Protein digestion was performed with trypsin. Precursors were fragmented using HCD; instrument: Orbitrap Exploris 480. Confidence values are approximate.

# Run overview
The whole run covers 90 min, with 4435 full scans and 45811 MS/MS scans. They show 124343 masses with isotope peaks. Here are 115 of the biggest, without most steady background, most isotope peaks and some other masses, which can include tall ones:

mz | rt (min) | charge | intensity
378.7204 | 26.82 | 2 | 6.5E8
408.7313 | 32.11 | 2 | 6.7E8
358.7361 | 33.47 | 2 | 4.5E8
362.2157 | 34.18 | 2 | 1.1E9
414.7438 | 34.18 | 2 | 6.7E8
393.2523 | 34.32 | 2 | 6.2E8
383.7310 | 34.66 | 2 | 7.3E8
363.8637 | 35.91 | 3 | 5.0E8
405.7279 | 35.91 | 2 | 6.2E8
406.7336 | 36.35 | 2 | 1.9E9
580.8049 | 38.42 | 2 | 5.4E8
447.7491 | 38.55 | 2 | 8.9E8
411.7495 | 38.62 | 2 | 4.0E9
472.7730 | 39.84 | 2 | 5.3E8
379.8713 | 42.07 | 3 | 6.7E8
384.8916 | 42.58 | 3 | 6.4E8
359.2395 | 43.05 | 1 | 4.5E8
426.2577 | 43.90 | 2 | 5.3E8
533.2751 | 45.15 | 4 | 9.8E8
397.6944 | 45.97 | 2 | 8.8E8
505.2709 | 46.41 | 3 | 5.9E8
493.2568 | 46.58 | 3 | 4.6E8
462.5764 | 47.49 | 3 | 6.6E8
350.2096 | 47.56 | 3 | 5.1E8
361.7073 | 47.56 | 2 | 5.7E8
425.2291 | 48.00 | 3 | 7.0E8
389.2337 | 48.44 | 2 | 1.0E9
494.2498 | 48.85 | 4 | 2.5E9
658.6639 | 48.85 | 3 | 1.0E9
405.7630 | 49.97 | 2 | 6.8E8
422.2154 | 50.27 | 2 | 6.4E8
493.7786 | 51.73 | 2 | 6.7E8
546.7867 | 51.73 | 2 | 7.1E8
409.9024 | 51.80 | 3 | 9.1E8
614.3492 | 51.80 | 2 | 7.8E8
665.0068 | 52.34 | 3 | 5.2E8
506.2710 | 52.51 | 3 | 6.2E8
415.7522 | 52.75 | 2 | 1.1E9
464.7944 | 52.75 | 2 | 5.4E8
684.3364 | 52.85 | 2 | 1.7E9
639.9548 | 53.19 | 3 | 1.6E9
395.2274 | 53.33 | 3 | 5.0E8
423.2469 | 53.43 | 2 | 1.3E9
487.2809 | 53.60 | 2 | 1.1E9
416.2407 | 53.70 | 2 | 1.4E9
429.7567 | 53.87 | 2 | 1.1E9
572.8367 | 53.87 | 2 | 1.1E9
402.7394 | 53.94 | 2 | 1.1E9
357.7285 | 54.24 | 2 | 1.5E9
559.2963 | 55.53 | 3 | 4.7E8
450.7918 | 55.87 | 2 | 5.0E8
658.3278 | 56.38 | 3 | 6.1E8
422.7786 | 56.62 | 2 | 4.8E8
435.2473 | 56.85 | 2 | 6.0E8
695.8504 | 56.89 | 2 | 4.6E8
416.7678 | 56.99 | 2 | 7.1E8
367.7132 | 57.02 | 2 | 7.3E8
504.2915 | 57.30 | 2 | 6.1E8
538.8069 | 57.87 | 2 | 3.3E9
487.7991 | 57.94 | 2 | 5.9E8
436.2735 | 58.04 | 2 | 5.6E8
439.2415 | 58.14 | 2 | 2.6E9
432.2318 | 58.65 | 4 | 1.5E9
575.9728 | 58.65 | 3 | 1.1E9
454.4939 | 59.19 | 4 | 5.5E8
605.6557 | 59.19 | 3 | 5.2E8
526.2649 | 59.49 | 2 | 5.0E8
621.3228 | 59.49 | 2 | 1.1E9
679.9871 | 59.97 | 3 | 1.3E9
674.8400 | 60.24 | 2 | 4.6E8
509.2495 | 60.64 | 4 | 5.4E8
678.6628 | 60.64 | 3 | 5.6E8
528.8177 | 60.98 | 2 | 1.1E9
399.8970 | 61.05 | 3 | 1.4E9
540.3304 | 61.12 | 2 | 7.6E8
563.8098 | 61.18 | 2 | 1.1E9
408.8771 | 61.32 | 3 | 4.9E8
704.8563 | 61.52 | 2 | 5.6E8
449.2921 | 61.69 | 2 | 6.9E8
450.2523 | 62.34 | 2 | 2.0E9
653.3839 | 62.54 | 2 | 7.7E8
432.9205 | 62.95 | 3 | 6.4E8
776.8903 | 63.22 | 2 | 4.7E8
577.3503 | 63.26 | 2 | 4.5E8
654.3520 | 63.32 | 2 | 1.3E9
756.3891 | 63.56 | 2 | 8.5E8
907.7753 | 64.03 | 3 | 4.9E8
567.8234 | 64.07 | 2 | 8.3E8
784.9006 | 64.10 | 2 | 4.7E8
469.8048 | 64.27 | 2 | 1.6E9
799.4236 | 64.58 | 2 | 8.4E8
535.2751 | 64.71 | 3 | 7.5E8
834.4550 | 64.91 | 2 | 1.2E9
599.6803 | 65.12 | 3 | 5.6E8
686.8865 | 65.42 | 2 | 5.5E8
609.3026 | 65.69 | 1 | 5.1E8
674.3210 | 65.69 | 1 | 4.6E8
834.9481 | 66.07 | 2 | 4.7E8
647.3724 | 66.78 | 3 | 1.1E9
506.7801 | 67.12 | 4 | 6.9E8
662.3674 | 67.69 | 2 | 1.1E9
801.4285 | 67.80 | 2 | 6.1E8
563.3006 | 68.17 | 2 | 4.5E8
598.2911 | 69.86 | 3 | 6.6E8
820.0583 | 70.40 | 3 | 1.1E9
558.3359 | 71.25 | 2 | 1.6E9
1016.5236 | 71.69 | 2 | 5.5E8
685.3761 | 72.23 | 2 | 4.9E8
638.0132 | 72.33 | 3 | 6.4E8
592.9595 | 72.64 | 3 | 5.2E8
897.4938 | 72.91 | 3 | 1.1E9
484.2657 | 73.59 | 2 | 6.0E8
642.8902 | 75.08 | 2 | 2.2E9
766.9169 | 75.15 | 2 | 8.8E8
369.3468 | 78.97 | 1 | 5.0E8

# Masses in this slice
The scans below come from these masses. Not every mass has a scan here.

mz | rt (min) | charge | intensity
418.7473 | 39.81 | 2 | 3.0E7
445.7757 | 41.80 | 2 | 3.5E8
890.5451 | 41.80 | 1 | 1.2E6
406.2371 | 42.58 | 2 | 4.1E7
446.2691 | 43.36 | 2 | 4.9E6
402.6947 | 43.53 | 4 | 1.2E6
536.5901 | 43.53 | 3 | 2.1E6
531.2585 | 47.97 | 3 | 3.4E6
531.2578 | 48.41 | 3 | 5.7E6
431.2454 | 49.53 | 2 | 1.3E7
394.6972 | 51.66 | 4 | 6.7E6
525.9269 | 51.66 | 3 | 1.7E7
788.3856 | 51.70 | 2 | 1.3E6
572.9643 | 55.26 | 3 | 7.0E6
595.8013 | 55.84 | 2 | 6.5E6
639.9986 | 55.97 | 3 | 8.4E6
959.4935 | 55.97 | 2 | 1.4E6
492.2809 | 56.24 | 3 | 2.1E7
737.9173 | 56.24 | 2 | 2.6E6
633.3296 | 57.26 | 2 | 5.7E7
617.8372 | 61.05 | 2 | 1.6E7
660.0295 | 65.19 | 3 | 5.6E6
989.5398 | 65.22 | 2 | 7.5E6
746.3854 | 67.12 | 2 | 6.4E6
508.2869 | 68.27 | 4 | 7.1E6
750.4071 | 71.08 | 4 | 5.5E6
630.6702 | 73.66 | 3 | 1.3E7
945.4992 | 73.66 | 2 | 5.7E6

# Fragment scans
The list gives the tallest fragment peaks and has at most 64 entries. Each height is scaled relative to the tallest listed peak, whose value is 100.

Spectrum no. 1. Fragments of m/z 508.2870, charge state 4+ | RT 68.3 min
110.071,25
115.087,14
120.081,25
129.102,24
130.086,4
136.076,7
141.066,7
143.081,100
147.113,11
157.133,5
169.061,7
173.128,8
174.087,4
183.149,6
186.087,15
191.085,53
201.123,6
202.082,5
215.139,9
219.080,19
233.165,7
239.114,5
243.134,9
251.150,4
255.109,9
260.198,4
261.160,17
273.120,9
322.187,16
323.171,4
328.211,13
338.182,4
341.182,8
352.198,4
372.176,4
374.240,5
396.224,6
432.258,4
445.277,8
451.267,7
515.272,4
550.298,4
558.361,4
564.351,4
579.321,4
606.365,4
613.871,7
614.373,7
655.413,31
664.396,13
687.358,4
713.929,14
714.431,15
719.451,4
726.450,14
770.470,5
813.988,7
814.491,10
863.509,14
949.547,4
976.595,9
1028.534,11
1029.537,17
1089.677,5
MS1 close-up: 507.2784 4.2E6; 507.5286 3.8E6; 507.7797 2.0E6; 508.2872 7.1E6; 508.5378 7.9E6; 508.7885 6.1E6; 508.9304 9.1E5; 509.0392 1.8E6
Assignments:
mz,ion
191.085,a2
655.413,y6
110.071,H immonium
129.102,y1-H2O
219.080,b2
322.187,internal-LHA
714.431,y13^2+ iso1
863.509,y8
726.450,y7
713.929,y13^2+
328.211,y6^2+
664.396,y12^2+
147.113,y1
814.491,y15^2+ iso1
976.595,y9
273.120,internal-ANS
255.109,internal-ANS-H2O
445.277,y4
614.373,y11^2+ iso1
613.871,y11^2+
813.988,y15^2+
451.267,internal-IVTH
396.224,internal-PIAN
374.240,y3
1089.677,y10
770.470,y14^2+
352.198,internal-THL
130.086,y1-NH3
558.361,y5
338.182,internal-VTH
260.198,y2
432.258,y8^2+
Call: SMANSIVTHLLHAPIANLK
Confidence in the match: 99%

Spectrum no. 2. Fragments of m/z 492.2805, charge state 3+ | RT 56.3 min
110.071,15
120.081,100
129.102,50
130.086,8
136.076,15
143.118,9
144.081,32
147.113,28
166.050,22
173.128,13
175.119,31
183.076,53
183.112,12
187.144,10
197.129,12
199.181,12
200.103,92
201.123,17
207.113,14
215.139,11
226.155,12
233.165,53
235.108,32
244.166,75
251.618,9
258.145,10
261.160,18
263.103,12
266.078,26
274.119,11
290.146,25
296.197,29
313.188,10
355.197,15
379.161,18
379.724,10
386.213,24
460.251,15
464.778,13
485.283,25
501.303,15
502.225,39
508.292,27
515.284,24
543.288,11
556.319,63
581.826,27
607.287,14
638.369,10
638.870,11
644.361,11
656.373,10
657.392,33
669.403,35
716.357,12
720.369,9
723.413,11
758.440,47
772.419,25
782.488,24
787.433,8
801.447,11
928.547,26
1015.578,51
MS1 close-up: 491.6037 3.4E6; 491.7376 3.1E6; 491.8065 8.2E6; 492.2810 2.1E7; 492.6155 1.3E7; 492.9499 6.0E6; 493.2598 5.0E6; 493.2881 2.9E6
Assignments:
mz,ion
120.081,F immonium
200.103,b2
244.166,y2
183.076,b2-NH3
233.165,internal-LF-CO
1015.578,y10
129.102,y1-H2O
758.440,y7
657.392,y6
235.108,internal-FS
147.113,y1
581.826,y11^2+
508.292,y10^2+
928.547,y9
261.160,internal-LF
501.303,y4
355.197,y3-H2O
460.251,b4
207.113,internal-FS-CO
464.778,y9^2+
197.129,internal-LT-H2O
226.155,y2-H2O
638.870,y12^2+ iso1
215.139,internal-LT
258.145,internal-KE
187.144,internal-LT-CO
379.724,y7^2+
313.188,b3
638.369,y12^2+
130.086,y1-NH3
Call: AQLFSGLTGVKEPK
Confidence in the match: 99%

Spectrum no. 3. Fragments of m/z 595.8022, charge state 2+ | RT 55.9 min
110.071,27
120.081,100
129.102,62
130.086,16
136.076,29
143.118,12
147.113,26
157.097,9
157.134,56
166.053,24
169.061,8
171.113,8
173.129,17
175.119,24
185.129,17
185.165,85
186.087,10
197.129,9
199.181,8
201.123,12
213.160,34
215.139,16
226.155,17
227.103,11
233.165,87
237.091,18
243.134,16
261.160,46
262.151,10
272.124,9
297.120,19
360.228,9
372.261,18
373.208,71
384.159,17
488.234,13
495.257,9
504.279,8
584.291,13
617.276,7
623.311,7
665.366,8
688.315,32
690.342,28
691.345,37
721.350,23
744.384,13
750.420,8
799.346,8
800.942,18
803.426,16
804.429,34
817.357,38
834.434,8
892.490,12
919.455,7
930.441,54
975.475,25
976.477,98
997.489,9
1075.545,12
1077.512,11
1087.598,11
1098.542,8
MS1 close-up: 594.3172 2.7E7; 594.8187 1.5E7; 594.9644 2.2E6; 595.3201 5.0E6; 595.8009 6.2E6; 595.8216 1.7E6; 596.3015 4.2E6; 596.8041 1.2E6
Assignments:
mz,ion
120.081,F immonium
233.165,a2
373.208,y3
129.102,y1-H2O
930.441,y8
261.160,b2
817.357,y7
688.315,y6
147.113,y1
130.086,y1-NH3
488.234,y4
1077.512,y9
799.346,y7-H2O
617.276,y5
Call: LFLEAEDPEK
Confidence in the match: 99%

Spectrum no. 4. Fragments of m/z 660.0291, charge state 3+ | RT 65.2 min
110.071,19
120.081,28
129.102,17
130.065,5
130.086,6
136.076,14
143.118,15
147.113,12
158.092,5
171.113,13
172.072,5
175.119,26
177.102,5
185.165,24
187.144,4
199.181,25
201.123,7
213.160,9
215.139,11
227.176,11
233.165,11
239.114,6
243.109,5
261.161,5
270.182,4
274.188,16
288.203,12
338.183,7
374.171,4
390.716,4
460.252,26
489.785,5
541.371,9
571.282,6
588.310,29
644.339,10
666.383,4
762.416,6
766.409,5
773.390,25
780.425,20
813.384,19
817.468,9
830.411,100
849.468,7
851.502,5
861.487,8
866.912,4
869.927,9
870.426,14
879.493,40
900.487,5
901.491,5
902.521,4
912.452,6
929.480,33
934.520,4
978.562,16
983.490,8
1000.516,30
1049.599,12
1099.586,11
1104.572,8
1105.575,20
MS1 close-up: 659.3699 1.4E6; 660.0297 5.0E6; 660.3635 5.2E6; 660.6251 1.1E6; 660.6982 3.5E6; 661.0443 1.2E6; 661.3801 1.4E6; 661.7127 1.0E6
Assignments:
mz,ion
830.411,y8
879.493,b10
929.480,y9
1000.516,y10
588.310,y5
175.119,y1
460.252,y4
773.390,y7
199.181,a2
780.425,b9
813.384,y8-NH3
274.188,y2
978.562,b11
143.118,internal-LG-CO
171.113,internal-LG
1049.599,b12
1099.586,y11
227.176,b2
983.490,y10-NH3
861.487,b10-H2O
912.452,y9-NH3
762.416,b9-H2O
571.282,y5-NH3
172.072,internal-GN
851.502,a10
243.109,internal-GNA
158.092,y1-NH3
270.182,internal-VVA
666.383,b7
Call: LLGDGPLGGVVAVGNAQGEVR
Confidence in the match: 99%

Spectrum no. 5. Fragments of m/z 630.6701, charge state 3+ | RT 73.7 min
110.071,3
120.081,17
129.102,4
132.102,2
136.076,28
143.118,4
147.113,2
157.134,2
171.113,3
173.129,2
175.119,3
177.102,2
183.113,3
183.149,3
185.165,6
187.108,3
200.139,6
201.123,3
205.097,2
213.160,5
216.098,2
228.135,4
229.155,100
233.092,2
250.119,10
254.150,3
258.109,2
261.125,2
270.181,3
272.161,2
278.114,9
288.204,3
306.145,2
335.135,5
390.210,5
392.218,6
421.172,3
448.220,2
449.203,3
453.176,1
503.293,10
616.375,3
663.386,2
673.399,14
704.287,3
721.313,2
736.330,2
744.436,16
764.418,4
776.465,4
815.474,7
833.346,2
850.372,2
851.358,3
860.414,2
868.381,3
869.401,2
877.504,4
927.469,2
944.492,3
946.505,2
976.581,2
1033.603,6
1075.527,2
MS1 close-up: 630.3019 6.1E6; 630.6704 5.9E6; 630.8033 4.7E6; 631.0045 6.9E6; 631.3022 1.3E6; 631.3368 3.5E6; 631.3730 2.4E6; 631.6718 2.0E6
Assignments:
mz,ion
744.436,y7
673.399,y6
503.293,y4
815.474,y8
185.165,a2
390.210,y3
213.160,b2
944.492,b9
175.119,y1
270.181,b3
616.375,y5
946.505,y9
927.469,b9-NH3
1075.527,b10
Call: VLGISC[Carbamidomethyl]VTNMAAGILSQR
Confidence in the match: 99%
Probable co-eluting peptide: NLGSIIFIDLR/2 at m/z 630.87, with b2 228.135, y2 288.204, y5 663.386, y6 776.465, y8 976.581, y9 1033.603

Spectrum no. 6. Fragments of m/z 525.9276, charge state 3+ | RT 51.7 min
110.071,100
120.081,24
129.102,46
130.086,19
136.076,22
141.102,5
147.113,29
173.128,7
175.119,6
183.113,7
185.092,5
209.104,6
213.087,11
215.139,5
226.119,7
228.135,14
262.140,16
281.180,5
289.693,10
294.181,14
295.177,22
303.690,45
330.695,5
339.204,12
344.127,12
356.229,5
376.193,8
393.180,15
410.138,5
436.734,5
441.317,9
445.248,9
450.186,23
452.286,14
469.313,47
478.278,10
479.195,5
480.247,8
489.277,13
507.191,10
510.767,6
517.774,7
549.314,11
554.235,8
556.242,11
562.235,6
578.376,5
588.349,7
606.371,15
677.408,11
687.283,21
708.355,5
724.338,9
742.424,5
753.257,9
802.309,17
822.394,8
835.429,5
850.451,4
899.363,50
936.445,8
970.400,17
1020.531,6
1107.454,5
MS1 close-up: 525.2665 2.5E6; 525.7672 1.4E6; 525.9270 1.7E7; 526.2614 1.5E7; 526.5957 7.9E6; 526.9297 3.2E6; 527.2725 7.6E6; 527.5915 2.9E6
Assignments:
mz,ion
110.071,H immonium
899.363,y7
469.313,b5
129.102,y1-H2O
303.690,b6^2+
147.113,y1
450.186,y7^2+
136.076,Y immonium
295.177,b6-NH3^2+
687.283,y5
130.086,y1-NH3
970.400,y8
802.309,y6
262.140,y2
393.180,y3
606.371,b6
228.135,internal-GGL
452.286,b5-NH3
339.204,b7^2+
344.127,internal-PDM
556.242,y4
213.087,internal-PD
677.408,b7
507.191,internal-PDMY
441.317,a5
724.338,y13^2+
753.257,internal-PDMYMD
445.248,b9^2+
554.235,y9^2+
226.119,b3-NH3
510.767,b10^2+
209.104,internal-HA
1020.531,b10
330.695,b7-NH3^2+
436.734,b9-NH3^2+
410.138,internal-DMY
578.376,a6
356.229,b4
1107.454,y9
185.092,internal-PD-CO
Call: KGGLLHAPDMYMDK
Confidence in the match: 99%

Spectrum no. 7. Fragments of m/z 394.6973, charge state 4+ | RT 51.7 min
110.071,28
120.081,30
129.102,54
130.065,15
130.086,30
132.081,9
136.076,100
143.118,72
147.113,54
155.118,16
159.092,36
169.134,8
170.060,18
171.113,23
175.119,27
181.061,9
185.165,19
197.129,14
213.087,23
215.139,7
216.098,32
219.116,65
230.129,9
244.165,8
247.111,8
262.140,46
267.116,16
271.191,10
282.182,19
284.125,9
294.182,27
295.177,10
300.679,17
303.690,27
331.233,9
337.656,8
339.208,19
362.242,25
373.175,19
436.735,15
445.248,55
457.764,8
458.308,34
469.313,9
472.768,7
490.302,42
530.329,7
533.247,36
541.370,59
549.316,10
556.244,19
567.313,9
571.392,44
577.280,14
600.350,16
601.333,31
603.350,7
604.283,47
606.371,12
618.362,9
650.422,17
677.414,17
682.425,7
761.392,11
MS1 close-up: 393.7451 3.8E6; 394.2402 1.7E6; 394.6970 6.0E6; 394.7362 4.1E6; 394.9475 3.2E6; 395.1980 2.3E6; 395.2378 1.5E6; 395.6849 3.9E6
The same neutral mass as scan 6, at another charge and at about the same time. Recurring here: that scan's b6, b6^2+, b7, b7^2+, b9^2+, y1, y2 and y4.
Assignments:
mz,ion
136.076,Y immonium
445.248,b9^2+
129.102,y1-H2O
147.113,y1
262.140,y2
130.086,y1-NH3
110.071,H immonium
303.690,b6^2+
556.244,y4
339.208,b7^2+
677.414,b7
436.735,b9-NH3^2+
606.371,b6
295.177,b6-NH3^2+
284.125,internal-APD
469.313,b5
Call: KGGLLHAPDMYMDK
Confidence in the match: 99%

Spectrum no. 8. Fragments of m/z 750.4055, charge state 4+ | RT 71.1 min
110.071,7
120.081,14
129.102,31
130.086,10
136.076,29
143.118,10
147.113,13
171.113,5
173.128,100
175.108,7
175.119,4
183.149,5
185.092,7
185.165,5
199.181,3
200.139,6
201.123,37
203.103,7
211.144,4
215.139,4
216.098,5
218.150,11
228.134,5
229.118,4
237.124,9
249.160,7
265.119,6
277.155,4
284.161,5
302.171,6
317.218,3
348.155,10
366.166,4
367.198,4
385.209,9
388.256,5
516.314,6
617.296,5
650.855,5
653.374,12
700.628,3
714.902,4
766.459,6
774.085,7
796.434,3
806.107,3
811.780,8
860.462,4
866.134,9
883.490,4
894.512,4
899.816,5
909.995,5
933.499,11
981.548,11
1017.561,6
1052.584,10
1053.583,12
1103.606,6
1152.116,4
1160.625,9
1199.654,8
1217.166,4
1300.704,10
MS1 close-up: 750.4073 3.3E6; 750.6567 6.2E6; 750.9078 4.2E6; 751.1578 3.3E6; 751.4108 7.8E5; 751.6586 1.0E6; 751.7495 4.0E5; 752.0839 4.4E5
Assignments:
mz,ion
173.128,a2
201.123,b2
129.102,y1-H2O
136.076,Y immonium
120.081,F immonium
147.113,y1
1053.583,y10 iso1
653.374,y6
933.499,y25^3+
981.548,y9
218.150,y2
130.086,y1-NH3
143.118,internal-AV-CO
348.155,internal-TTY-H2O
1052.584,y10
1300.704,y12
866.134,y23^3+
237.124,internal-TY-CO
385.209,b4-H2O
1160.625,y21^2+
811.780,y22^3+
1199.654,y11
774.085,y21^3+
185.092,internal-TT-H2O
203.103,internal-TT
175.108,internal-TT-CO
110.071,H immonium
249.160,internal-YL-CO
1017.561,y18^2+
302.171,b3
265.119,internal-TY
200.139,y2-H2O
1103.606,y20^2+
516.314,y5
766.459,y7
216.098,internal-NT
909.995,y16^2+
899.816,y24^3+
650.855,y12^2+
228.134,internal-LN
284.161,b3-H2O
171.113,internal-AV
388.256,y4
1217.166,y22^2+
714.902,y13^2+
366.166,internal-TTY
215.139,internal-LT
1152.116,y21-NH3^2+
277.155,internal-YL
894.512,y8
317.218,y3
796.434,y14^2+
Call: SLTTYLNTASKNLYKTFASQLHQAVAK
Confidence in the match: 99%

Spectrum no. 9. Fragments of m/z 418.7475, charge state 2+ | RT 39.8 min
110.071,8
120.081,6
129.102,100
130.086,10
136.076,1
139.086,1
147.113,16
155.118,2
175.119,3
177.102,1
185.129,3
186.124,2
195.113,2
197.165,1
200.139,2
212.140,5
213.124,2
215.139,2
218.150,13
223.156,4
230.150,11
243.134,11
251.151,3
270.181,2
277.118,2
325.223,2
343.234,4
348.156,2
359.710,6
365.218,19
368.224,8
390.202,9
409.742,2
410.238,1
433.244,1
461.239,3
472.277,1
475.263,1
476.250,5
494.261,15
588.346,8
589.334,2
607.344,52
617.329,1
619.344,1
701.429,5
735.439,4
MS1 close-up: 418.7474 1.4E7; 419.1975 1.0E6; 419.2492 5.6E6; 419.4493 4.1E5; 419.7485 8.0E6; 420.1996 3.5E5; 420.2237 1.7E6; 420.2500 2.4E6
Assignments:
mz,ion
129.102,y1-H2O
607.344,y5
365.218,y3
147.113,y1
494.261,y4
218.150,y2
243.134,internal-IE
230.150,b2
130.086,y1-NH3
390.202,internal-IEF
368.224,y6^2+
359.710,y6-NH3^2+
120.081,F immonium
476.250,y4-H2O
212.140,b2-H2O
735.439,y6
343.234,b3
461.239,internal-IEFA
200.139,y2-H2O
213.124,b2-NH3
325.223,b3-H2O
589.334,y5-H2O
348.156,internal-EFA
409.742,parent-H2O^2+
215.139,internal-IE-CO
277.118,internal-EF
619.344,b5
410.238,parent-NH3^2+
472.277,b4
Call: TKIEFAK
Confidence in the match: 99%

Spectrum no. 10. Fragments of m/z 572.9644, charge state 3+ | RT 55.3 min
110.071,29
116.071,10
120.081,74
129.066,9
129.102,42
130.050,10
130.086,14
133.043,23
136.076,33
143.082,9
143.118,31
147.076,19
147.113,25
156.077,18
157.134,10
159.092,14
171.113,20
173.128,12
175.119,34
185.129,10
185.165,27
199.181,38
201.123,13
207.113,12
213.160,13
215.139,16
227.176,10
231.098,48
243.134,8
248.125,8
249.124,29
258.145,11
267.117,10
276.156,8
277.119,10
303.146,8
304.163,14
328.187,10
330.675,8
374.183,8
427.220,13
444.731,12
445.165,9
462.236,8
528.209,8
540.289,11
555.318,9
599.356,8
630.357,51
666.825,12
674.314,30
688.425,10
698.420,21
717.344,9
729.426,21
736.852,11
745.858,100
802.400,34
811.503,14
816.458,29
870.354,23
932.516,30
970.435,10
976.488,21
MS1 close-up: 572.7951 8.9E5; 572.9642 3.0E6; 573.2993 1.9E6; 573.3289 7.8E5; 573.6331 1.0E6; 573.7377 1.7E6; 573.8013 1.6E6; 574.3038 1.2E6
Assignments:
mz,ion
745.858,y13^2+
199.181,a2
175.119,y1
802.400,y14^2+
304.163,y2
666.825,y11^2+
444.731,y7^2+
736.852,y13-H2O^2+
227.176,b2
717.344,y12^2+
330.675,y5^2+
Call: ILGTSIEDIDRAEER
Confidence in the match: 99%

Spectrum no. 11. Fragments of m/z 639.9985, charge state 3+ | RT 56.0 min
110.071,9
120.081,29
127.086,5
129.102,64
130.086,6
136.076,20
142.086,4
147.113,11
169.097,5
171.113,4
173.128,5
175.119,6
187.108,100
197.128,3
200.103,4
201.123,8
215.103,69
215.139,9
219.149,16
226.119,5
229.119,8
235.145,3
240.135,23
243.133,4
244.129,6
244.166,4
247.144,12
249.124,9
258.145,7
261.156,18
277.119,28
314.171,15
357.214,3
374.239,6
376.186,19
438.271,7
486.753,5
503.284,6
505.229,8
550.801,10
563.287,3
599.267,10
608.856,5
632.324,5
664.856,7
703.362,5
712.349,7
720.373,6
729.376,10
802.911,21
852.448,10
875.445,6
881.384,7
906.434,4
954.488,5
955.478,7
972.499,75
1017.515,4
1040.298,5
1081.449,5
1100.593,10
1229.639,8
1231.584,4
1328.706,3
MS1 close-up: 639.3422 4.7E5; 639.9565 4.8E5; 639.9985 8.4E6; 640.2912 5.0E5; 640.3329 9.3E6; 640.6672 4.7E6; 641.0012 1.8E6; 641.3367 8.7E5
Assignments:
mz,ion
187.108,a2
972.499,y9
215.103,b2
129.102,y1-H2O
120.081,F immonium
277.119,internal-FE
240.135,internal-EK-H2O
802.911,y14^2+
376.186,internal-VFE
261.156,y2
219.149,internal-VF-CO
314.171,b3
247.144,internal-VF
147.113,y1
729.376,y13^2+
852.448,y15^2+
550.801,y10^2+
599.267,internal-PATAEE
1100.593,y10
215.139,internal-EI-CO
249.124,internal-FE-CO
505.229,internal-FEVE
229.119,internal-EV
201.123,internal-EV-CO
1229.639,y11
955.478,y9-NH3
664.856,y12^2+
258.145,internal-EK
720.373,y13-H2O^2+
130.086,y1-NH3
374.239,y3
875.445,y8
503.284,y4
244.129,y2-NH3
486.753,y9^2+
954.488,y9-H2O
169.097,internal-PA
632.324,y5
703.362,y6
243.133,internal-EI
357.214,y3-NH3
1328.706,y12
Call: DVVFEVEKPATAEEINK
Confidence in the match: 99%

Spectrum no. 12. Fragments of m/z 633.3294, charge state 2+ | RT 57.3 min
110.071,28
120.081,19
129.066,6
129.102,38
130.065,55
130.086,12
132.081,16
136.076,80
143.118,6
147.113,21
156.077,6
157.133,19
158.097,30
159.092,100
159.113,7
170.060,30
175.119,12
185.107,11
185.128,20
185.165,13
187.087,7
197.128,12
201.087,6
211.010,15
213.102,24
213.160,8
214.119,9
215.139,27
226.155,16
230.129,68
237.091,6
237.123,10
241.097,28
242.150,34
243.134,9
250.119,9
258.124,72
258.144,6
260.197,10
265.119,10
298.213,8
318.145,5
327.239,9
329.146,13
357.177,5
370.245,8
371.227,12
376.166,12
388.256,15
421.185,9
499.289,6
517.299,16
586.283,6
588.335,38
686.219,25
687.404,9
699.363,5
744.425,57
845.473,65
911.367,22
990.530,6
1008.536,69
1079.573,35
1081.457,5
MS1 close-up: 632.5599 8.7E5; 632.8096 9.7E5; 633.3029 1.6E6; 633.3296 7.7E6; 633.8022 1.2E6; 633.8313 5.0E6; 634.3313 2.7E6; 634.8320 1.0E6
Assignments:
mz,ion
159.092,W immonium
136.076,Y immonium
258.124,b2
1008.536,y9
230.129,a2
845.473,y8
744.425,y7
588.335,y5
129.102,y1-H2O
1079.573,y10
242.150,internal-QL
147.113,y1
517.299,y4
388.256,y3
329.146,internal-AEQ
130.086,y1-NH3
371.227,y3-NH3
260.197,y2
237.123,internal-YT-CO
265.119,internal-YT
687.404,y6
421.185,b3
370.245,y3-H2O
201.087,internal-AE
499.289,y4-H2O
990.530,y9-H2O
258.144,internal-TGV
357.177,internal-GVAE
Call: WAYTGVAEQLK
Confidence in the match: 99%

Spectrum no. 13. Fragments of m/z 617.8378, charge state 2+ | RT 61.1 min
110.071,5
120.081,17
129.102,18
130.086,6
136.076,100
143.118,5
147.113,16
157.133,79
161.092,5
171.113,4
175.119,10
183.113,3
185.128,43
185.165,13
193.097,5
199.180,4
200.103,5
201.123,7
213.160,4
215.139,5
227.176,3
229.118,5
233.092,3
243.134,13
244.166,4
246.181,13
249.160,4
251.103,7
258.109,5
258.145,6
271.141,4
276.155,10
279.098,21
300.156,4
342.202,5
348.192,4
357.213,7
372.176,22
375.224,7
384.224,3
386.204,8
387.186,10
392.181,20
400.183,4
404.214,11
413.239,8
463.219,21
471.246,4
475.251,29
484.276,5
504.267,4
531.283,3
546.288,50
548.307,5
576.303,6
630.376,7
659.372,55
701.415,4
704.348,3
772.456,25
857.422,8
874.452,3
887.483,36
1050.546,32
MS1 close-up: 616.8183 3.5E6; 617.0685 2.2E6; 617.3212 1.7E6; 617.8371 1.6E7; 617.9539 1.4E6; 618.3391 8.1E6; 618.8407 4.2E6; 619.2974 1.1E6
Assignments:
mz,ion
136.076,Y immonium
157.133,a2
659.372,y6
546.288,y5
185.128,b2
887.483,y8
1050.546,y9
475.251,y4
772.456,y7
279.098,internal-YD
463.219,b4
392.181,internal-LYD
129.102,y1-H2O
147.113,y1
404.214,y3
387.186,y3-NH3
276.155,y2
386.204,y3-H2O
413.239,internal-DIIA
201.123,internal-DI-CO
251.103,internal-YD-CO
576.303,b5
130.086,y1-NH3
258.145,y2-H2O
548.307,a5
229.118,internal-DI
342.202,internal-DII
200.103,internal-AQ
258.109,internal-QE
271.141,internal-AAQ
199.180,internal-II-CO
400.183,internal-AAQE
348.192,b3
384.224,internal-IAAQ
227.176,internal-II
Call: ALYDIIAAQEK
Confidence in the match: 99%

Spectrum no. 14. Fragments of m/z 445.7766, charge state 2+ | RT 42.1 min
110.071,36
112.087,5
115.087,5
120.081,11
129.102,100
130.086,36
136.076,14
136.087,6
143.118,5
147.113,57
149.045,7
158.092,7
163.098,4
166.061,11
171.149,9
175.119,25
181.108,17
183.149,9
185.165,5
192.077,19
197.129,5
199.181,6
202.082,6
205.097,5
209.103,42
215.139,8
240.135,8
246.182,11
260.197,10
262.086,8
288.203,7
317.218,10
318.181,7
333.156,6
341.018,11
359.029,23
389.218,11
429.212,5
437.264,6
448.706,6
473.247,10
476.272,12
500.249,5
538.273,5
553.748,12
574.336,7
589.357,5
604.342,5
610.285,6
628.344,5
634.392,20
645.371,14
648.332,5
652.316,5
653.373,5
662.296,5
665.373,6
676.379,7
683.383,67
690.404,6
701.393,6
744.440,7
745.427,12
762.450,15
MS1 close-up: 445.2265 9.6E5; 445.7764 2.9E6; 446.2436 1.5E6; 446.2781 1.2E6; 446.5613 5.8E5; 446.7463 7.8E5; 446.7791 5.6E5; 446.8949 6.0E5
Assignments:
mz,ion
129.102,y1-H2O
147.113,y1
130.086,y1-NH3
634.392,y6
762.450,y7
645.371,b6
745.427,y7-NH3
120.081,F immonium
246.182,y2
389.218,internal-GFIA
317.218,y3
240.135,b2-NH3
744.440,b7
318.181,internal-GFI
574.336,b5
333.156,internal-QGF
437.264,parent-NH3^2+
628.344,b6-NH3
Call: KQGFIAVK
Confidence in the match: 99%

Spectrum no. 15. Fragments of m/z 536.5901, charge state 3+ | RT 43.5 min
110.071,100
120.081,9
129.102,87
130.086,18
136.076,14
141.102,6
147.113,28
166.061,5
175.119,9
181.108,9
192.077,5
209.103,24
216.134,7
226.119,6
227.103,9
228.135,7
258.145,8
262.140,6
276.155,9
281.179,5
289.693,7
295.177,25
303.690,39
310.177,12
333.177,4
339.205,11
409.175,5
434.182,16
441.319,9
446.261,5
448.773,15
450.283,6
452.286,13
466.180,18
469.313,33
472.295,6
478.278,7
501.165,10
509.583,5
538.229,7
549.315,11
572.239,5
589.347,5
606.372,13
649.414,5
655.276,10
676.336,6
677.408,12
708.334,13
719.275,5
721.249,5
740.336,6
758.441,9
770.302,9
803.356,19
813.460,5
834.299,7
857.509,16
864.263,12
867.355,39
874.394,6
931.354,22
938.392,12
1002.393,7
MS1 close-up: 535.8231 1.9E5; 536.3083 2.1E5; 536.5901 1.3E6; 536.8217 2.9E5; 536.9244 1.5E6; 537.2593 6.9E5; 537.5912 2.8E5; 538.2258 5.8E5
Relative to scan 6, this peptide measures about 31.99 Da heavier. Recurring here: that scan's b5, b6, b6^2+, b7, b7^2+, y1 and y2. Shifted by that mass, divided by the ion's charge: that scan's y5 to 719.275, y6 to 834.299, y7 to 931.354, y7^2+ to 466.180, y8 to 1002.393.
Assignments:
mz,ion
110.071,H immonium
129.102,y1-H2O
303.690,b6^2+
867.355,y7-CH4SO
469.313,b5
147.113,y1
295.177,b6-NH3^2+
209.103,internal-HA
931.354,y7
130.086,y1-NH3
466.180,y7^2+
434.182,y7-CH4SO^2+
136.076,Y immonium
452.286,b5-NH3
708.334,y13-CH4SO^2+
606.372,b6
938.392,y8-CH4SO
677.408,b7
339.205,b7^2+
655.276,y5-CH4SO
770.302,y6-CH4SO
181.108,internal-HA-CO
441.319,a5
1002.393,y8
228.135,internal-GGL
834.299,y6
262.140,y2
740.336,y13^2+
226.119,b3-NH3
649.414,a7
719.275,y5
572.239,y4
589.347,b6-NH3
409.175,y3
Call: KGGLLHAPDM[Oxidation]YM[Oxidation]DK
Confidence in the match: 99%

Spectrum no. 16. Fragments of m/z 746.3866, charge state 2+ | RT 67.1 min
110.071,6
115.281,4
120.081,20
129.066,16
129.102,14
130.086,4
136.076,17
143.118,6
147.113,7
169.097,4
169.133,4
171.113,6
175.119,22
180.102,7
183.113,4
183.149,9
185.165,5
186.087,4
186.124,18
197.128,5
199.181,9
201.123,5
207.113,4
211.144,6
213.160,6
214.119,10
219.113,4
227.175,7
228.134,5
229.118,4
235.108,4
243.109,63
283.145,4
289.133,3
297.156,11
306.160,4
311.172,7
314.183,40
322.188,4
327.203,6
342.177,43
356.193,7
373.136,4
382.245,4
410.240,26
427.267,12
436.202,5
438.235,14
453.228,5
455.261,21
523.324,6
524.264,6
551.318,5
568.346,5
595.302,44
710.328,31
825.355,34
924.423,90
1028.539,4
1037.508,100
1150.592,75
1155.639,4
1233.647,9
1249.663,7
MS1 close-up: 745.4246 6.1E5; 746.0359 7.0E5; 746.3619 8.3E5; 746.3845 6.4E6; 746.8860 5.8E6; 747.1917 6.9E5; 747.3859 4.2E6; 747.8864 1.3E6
Assignments:
mz,ion
1037.508,y9
924.423,y8
1150.592,y10
243.109,b3
595.302,y5
342.177,b4
314.183,a4
825.355,y7
710.328,y6
175.119,y1
455.261,b5
120.081,F immonium
186.124,internal-NV-CO
129.066,b2
438.235,b5-NH3
427.267,a5
214.119,internal-NV
199.181,internal-LI-CO
227.175,internal-LI
1249.663,y11
327.203,internal-NVL
213.160,internal-VL
524.264,y4
568.346,b6
185.165,internal-VL-CO
453.228,y3
551.318,b6-NH3
436.202,y3-NH3
306.160,y2
373.136,internal-DDAA
186.087,internal-AN
219.113,internal-AF
289.133,y2-NH3
Call: GANVLIVDDAAFMR
Confidence in the match: 99%

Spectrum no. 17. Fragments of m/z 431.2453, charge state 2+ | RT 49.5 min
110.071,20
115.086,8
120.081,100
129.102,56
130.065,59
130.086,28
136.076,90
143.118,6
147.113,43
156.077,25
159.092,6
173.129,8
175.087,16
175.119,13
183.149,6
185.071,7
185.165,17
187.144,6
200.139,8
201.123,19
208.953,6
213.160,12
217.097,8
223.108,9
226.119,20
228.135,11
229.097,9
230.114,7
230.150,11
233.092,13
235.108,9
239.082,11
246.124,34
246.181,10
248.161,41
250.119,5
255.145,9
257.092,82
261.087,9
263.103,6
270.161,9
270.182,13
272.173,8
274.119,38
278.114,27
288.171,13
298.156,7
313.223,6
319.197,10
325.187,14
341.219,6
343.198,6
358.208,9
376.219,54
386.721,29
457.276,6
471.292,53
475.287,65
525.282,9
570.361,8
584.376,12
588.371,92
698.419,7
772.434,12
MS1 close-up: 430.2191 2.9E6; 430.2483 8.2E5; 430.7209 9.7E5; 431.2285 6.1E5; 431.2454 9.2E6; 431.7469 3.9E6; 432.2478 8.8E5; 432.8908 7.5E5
Assignments:
mz,ion
136.076,Y immonium
129.102,y1-H2O
471.292,y4
147.113,y1
130.086,y1-NH3
278.114,b2
325.187,internal-NIP
584.376,y5
246.181,y2
261.087,b2-NH3
698.419,y6
250.119,a2
Call: YNIPQVK
Confidence in the match: 85%

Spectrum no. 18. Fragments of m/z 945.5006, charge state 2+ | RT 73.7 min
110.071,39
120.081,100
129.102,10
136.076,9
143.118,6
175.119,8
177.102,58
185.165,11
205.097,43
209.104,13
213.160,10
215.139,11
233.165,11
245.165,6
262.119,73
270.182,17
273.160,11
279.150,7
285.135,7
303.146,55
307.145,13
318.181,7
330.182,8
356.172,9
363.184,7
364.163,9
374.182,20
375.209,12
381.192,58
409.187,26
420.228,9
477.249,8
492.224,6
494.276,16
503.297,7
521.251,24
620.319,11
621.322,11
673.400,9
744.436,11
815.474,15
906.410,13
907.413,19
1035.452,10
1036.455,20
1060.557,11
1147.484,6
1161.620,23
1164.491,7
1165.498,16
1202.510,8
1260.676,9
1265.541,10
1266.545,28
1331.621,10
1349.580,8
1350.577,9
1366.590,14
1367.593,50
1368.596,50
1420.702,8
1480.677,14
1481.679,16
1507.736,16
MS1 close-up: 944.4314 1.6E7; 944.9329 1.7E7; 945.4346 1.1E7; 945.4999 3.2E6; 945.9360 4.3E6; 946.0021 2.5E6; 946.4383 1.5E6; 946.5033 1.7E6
The same neutral mass as scan 5, in a different charge state and at about the same time. Recurring here: that scan's b2, b3, y1, y4, y6, y7 and y8.
Assignments:
mz,ion
270.182,b3
1507.736,y14
815.474,y8
1060.557,y10
185.165,a2
744.436,y7
213.160,b2
673.400,y6
1260.676,y12
175.119,y1
1420.702,y13
503.297,y4
Call: VLGISC[Carbamidomethyl]VTNMAAGILSQR
Confidence in the match: 90%

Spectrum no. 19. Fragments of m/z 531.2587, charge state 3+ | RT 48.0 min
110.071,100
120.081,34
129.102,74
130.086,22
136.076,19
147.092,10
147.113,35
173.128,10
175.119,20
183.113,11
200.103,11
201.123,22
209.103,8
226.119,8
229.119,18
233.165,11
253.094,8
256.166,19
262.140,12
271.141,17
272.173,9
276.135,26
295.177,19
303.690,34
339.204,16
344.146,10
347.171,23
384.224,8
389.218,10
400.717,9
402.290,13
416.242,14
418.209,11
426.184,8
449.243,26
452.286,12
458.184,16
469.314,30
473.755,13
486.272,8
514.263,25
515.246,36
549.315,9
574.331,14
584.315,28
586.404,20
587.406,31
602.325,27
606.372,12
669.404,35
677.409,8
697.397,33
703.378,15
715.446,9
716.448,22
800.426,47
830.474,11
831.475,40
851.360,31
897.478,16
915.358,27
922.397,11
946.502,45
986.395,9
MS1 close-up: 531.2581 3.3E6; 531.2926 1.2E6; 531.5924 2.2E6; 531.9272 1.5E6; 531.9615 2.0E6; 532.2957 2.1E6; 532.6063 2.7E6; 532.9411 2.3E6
Compared with scan 15, this peptide measures about 15.99 Da lighter. The peaks in common include scan 15's b5, b6, b6^2+, b7, y1 and y2. Shifted by that mass, divided by the ion's charge: that scan's y7 to 915.358, y7^2+ to 458.184, y8 to 986.395.
Assignments:
mz,ion
110.071,H immonium
129.102,y1-H2O
147.113,y1
303.690,b6^2+
851.360,y7-CH4SO
469.314,b5
915.358,y7
130.086,y1-NH3
295.177,b6-NH3^2+
136.076,Y immonium
458.184,y7^2+
262.140,y2
452.286,b5-NH3
606.372,b6
922.397,y8-CH4SO
986.395,y8
677.409,b7
226.119,b3-NH3
426.184,y7-CH4SO^2+
Call: KGGLLHAPDM[Oxidation]YMDK
Confidence in the match: 60%
Also possible: KGGLLHAPDMYM[Oxidation]DK (confidence 30%)
Positional isomers that this scan does not fully resolve.

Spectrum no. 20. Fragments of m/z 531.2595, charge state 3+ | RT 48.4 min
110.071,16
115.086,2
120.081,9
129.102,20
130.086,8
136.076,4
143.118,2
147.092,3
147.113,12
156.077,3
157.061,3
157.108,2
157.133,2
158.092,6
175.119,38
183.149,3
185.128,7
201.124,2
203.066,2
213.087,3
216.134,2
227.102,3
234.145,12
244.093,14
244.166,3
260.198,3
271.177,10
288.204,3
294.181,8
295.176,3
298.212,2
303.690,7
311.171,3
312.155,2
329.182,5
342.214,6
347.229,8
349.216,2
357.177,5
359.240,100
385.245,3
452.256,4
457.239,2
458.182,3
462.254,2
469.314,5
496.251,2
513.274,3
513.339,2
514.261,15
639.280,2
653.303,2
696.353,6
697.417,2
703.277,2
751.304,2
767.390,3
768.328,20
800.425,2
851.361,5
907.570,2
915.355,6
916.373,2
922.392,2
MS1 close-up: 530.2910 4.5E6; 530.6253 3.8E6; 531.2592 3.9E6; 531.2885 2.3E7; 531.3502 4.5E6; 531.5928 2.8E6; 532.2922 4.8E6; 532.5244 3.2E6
Assignments:
mz,ion
129.102,y1-H2O
110.071,H immonium
147.113,y1
130.086,y1-NH3
303.690,b6^2+
915.355,y7
851.361,y7-CH4SO
469.314,b5
136.076,Y immonium
458.182,y7^2+
295.176,b6-NH3^2+
922.392,y8-CH4SO
703.277,y5
639.280,y5-CH4SO
Call: KGGLLHAPDM[Oxidation]YMDK
Confidence in the match: 45%
Also possible: KGGLLHAPDMYM[Oxidation]DK (confidence 45%)
Positional isomers that this scan does not fully resolve.

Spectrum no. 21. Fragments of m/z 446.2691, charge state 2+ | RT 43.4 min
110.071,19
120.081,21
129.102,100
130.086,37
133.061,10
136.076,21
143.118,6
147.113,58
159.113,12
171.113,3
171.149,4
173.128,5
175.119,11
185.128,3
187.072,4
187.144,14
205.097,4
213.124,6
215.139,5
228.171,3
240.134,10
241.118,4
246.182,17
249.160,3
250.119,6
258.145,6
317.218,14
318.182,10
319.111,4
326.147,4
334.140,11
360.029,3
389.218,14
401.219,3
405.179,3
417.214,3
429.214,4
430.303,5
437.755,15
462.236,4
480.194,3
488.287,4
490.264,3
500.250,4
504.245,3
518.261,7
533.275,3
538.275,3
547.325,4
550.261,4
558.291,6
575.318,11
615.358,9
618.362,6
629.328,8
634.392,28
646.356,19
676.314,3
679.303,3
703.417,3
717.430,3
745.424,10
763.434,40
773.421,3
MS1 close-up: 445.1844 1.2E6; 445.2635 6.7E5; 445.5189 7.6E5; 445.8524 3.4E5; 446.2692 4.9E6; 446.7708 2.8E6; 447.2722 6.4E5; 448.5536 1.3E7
Compared with scan 14, this peptide measures about 0.99 Da heavier. Shared peaks include scan 14's y1, y2, y3 and y6. Shifted by that mass: scan 14's b5 to 575.318, b6 to 646.356, b7 to 745.424, y7 to 763.434.
Assignments:
mz,ion
129.102,y1-H2O
147.113,y1
763.434,y7
130.086,y1-NH3
634.392,y6
120.081,F immonium
646.356,b6
246.182,y2
437.755,parent-NH3^2+
389.218,internal-GFIA
317.218,y3
334.140,internal-Q[Deamidated]GF
575.318,b5
745.424,b7
240.134,b2-H2O
318.182,internal-GFI
629.328,b6-NH3
258.145,b2
558.291,b5-NH3
618.362,a6
143.118,internal-AV-CO
430.303,y4
462.236,b4
547.325,a5
205.097,internal-GF
241.118,b2-NH3
187.072,internal-Q[Deamidated]G
717.430,a7
171.113,internal-AV
185.128,internal-IA
228.171,y2-H2O
Call: KQ[Deamidated]GFIAVK
Confidence in the match: 99%

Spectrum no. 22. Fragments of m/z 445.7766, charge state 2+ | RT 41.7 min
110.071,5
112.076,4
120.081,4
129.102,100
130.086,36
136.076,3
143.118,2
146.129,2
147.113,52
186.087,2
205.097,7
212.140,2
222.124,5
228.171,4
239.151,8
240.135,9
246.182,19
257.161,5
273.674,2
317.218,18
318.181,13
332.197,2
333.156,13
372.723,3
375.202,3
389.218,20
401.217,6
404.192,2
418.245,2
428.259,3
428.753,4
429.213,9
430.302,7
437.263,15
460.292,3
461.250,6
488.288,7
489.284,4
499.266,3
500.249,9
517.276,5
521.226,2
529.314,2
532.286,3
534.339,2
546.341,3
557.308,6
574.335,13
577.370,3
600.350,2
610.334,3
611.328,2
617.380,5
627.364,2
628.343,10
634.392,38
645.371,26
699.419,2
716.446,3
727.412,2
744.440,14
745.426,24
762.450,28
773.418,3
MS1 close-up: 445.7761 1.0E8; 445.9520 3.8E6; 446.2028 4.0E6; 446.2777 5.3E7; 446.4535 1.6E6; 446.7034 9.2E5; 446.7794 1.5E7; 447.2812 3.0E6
Same precursor as scan 14 and at about the same time. Shared peaks include scan 14's b5, b6, b7, y1, y2, y3, y6 and y7.
Assignments:
mz,ion
129.102,y1-H2O
147.113,y1
634.392,y6
130.086,y1-NH3
762.450,y7
645.371,b6
745.426,y7-NH3
389.218,internal-GFIA
246.182,y2
317.218,y3
437.263,parent-NH3^2+
744.440,b7
318.181,internal-GFI
574.335,b5
333.156,internal-QGF
628.343,b6-NH3
240.135,b2-NH3
239.151,b2-H2O
205.097,internal-GF
430.302,y4
557.308,b5-NH3
461.250,b4
222.124,b4-H2O^2+
617.380,a6
257.161,b2
228.171,y2-H2O
120.081,F immonium
716.446,a7
546.341,a5
372.723,b7^2+
577.370,y5
727.412,b7-NH3
627.364,b6-H2O
332.197,internal-FIA
186.087,internal-QG
Call: KQGFIAVK
Confidence in the match: 99%

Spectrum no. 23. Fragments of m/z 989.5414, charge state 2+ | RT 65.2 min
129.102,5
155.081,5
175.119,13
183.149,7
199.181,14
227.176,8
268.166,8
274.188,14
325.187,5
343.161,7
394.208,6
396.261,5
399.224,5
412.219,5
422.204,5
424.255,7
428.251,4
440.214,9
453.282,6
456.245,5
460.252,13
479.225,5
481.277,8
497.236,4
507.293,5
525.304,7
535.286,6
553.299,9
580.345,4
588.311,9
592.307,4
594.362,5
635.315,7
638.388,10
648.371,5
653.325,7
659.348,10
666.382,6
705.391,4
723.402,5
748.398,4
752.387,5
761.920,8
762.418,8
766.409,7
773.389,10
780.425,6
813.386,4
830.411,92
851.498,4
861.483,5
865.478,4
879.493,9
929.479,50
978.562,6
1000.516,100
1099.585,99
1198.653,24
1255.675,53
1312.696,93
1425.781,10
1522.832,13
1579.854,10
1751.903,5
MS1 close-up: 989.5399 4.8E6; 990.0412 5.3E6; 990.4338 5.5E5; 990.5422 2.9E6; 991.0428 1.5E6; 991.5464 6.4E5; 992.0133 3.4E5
The same neutral mass as scan 4, in a different charge state and at about the same time. Shared peaks include that scan's y2, y4, y5, y7, y8, y9, y10 and y11.
Assignments:
mz,ion
1000.516,y10
1099.585,y11
1312.696,y14
830.411,y8
1255.675,y13
929.479,y9
1198.653,y12
199.181,a2
274.188,y2
460.252,y4
175.119,y1
1522.832,y16
659.348,y6
1425.781,y15
773.389,y7
1579.854,y17
638.388,a7
879.493,b10
588.311,y5
553.299,b6
227.176,b2
762.418,b9-H2O
761.920,y16^2+
268.166,internal-GPL
424.255,internal-PLGGV
525.304,a6
343.161,internal-LGDG
535.286,b6-H2O
780.425,b9
978.562,b11
666.382,b7
861.483,b10-H2O
648.371,b7-H2O
325.187,internal-GPLG
155.081,internal-GP
456.245,b5
723.402,b8
399.224,b4
1751.903,y19
428.251,a5
851.498,a10
813.386,y8-NH3
705.391,b8-H2O
Call: LLGDGPLGGVVAVGNAQGEVR
Confidence in the match: 99%

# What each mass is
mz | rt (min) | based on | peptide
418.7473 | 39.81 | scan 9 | TKIEFAK
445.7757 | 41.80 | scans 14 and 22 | KQGFIAVK
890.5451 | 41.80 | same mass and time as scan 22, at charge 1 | KQGFIAVK
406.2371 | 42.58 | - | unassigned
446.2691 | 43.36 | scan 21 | KQ[Deamidated]GFIAVK
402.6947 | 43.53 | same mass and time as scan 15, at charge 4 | KGGLLHAPDM[Oxidation]YM[Oxidation]DK
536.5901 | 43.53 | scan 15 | KGGLLHAPDM[Oxidation]YM[Oxidation]DK
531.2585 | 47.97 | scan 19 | KGGLLHAPDM[Oxidation]YMDK (site uncertain)
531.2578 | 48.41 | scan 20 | KGGLLHAPDM[Oxidation]YMDK (site uncertain)
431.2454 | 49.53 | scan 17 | YNIPQVK
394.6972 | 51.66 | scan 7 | KGGLLHAPDMYMDK
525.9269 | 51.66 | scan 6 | KGGLLHAPDMYMDK
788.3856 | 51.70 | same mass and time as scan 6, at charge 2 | KGGLLHAPDMYMDK
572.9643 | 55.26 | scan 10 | ILGTSIEDIDRAEER
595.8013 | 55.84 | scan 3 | LFLEAEDPEK
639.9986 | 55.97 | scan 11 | DVVFEVEKPATAEEINK
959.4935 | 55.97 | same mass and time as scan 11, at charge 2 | DVVFEVEKPATAEEINK
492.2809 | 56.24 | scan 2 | AQLFSGLTGVKEPK
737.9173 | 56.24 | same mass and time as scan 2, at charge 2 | AQLFSGLTGVKEPK
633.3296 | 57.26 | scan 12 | WAYTGVAEQLK
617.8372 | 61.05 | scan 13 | ALYDIIAAQEK
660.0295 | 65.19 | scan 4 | LLGDGPLGGVVAVGNAQGEVR
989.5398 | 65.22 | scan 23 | LLGDGPLGGVVAVGNAQGEVR
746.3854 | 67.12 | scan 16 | GANVLIVDDAAFMR
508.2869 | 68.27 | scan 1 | SMANSIVTHLLHAPIANLK
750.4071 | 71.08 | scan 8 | SLTTYLNTASKNLYKTFASQLHQAVAK
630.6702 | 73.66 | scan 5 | VLGISC[Carbamidomethyl]VTNMAAGILSQR
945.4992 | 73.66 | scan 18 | VLGISC[Carbamidomethyl]VTNMAAGILSQR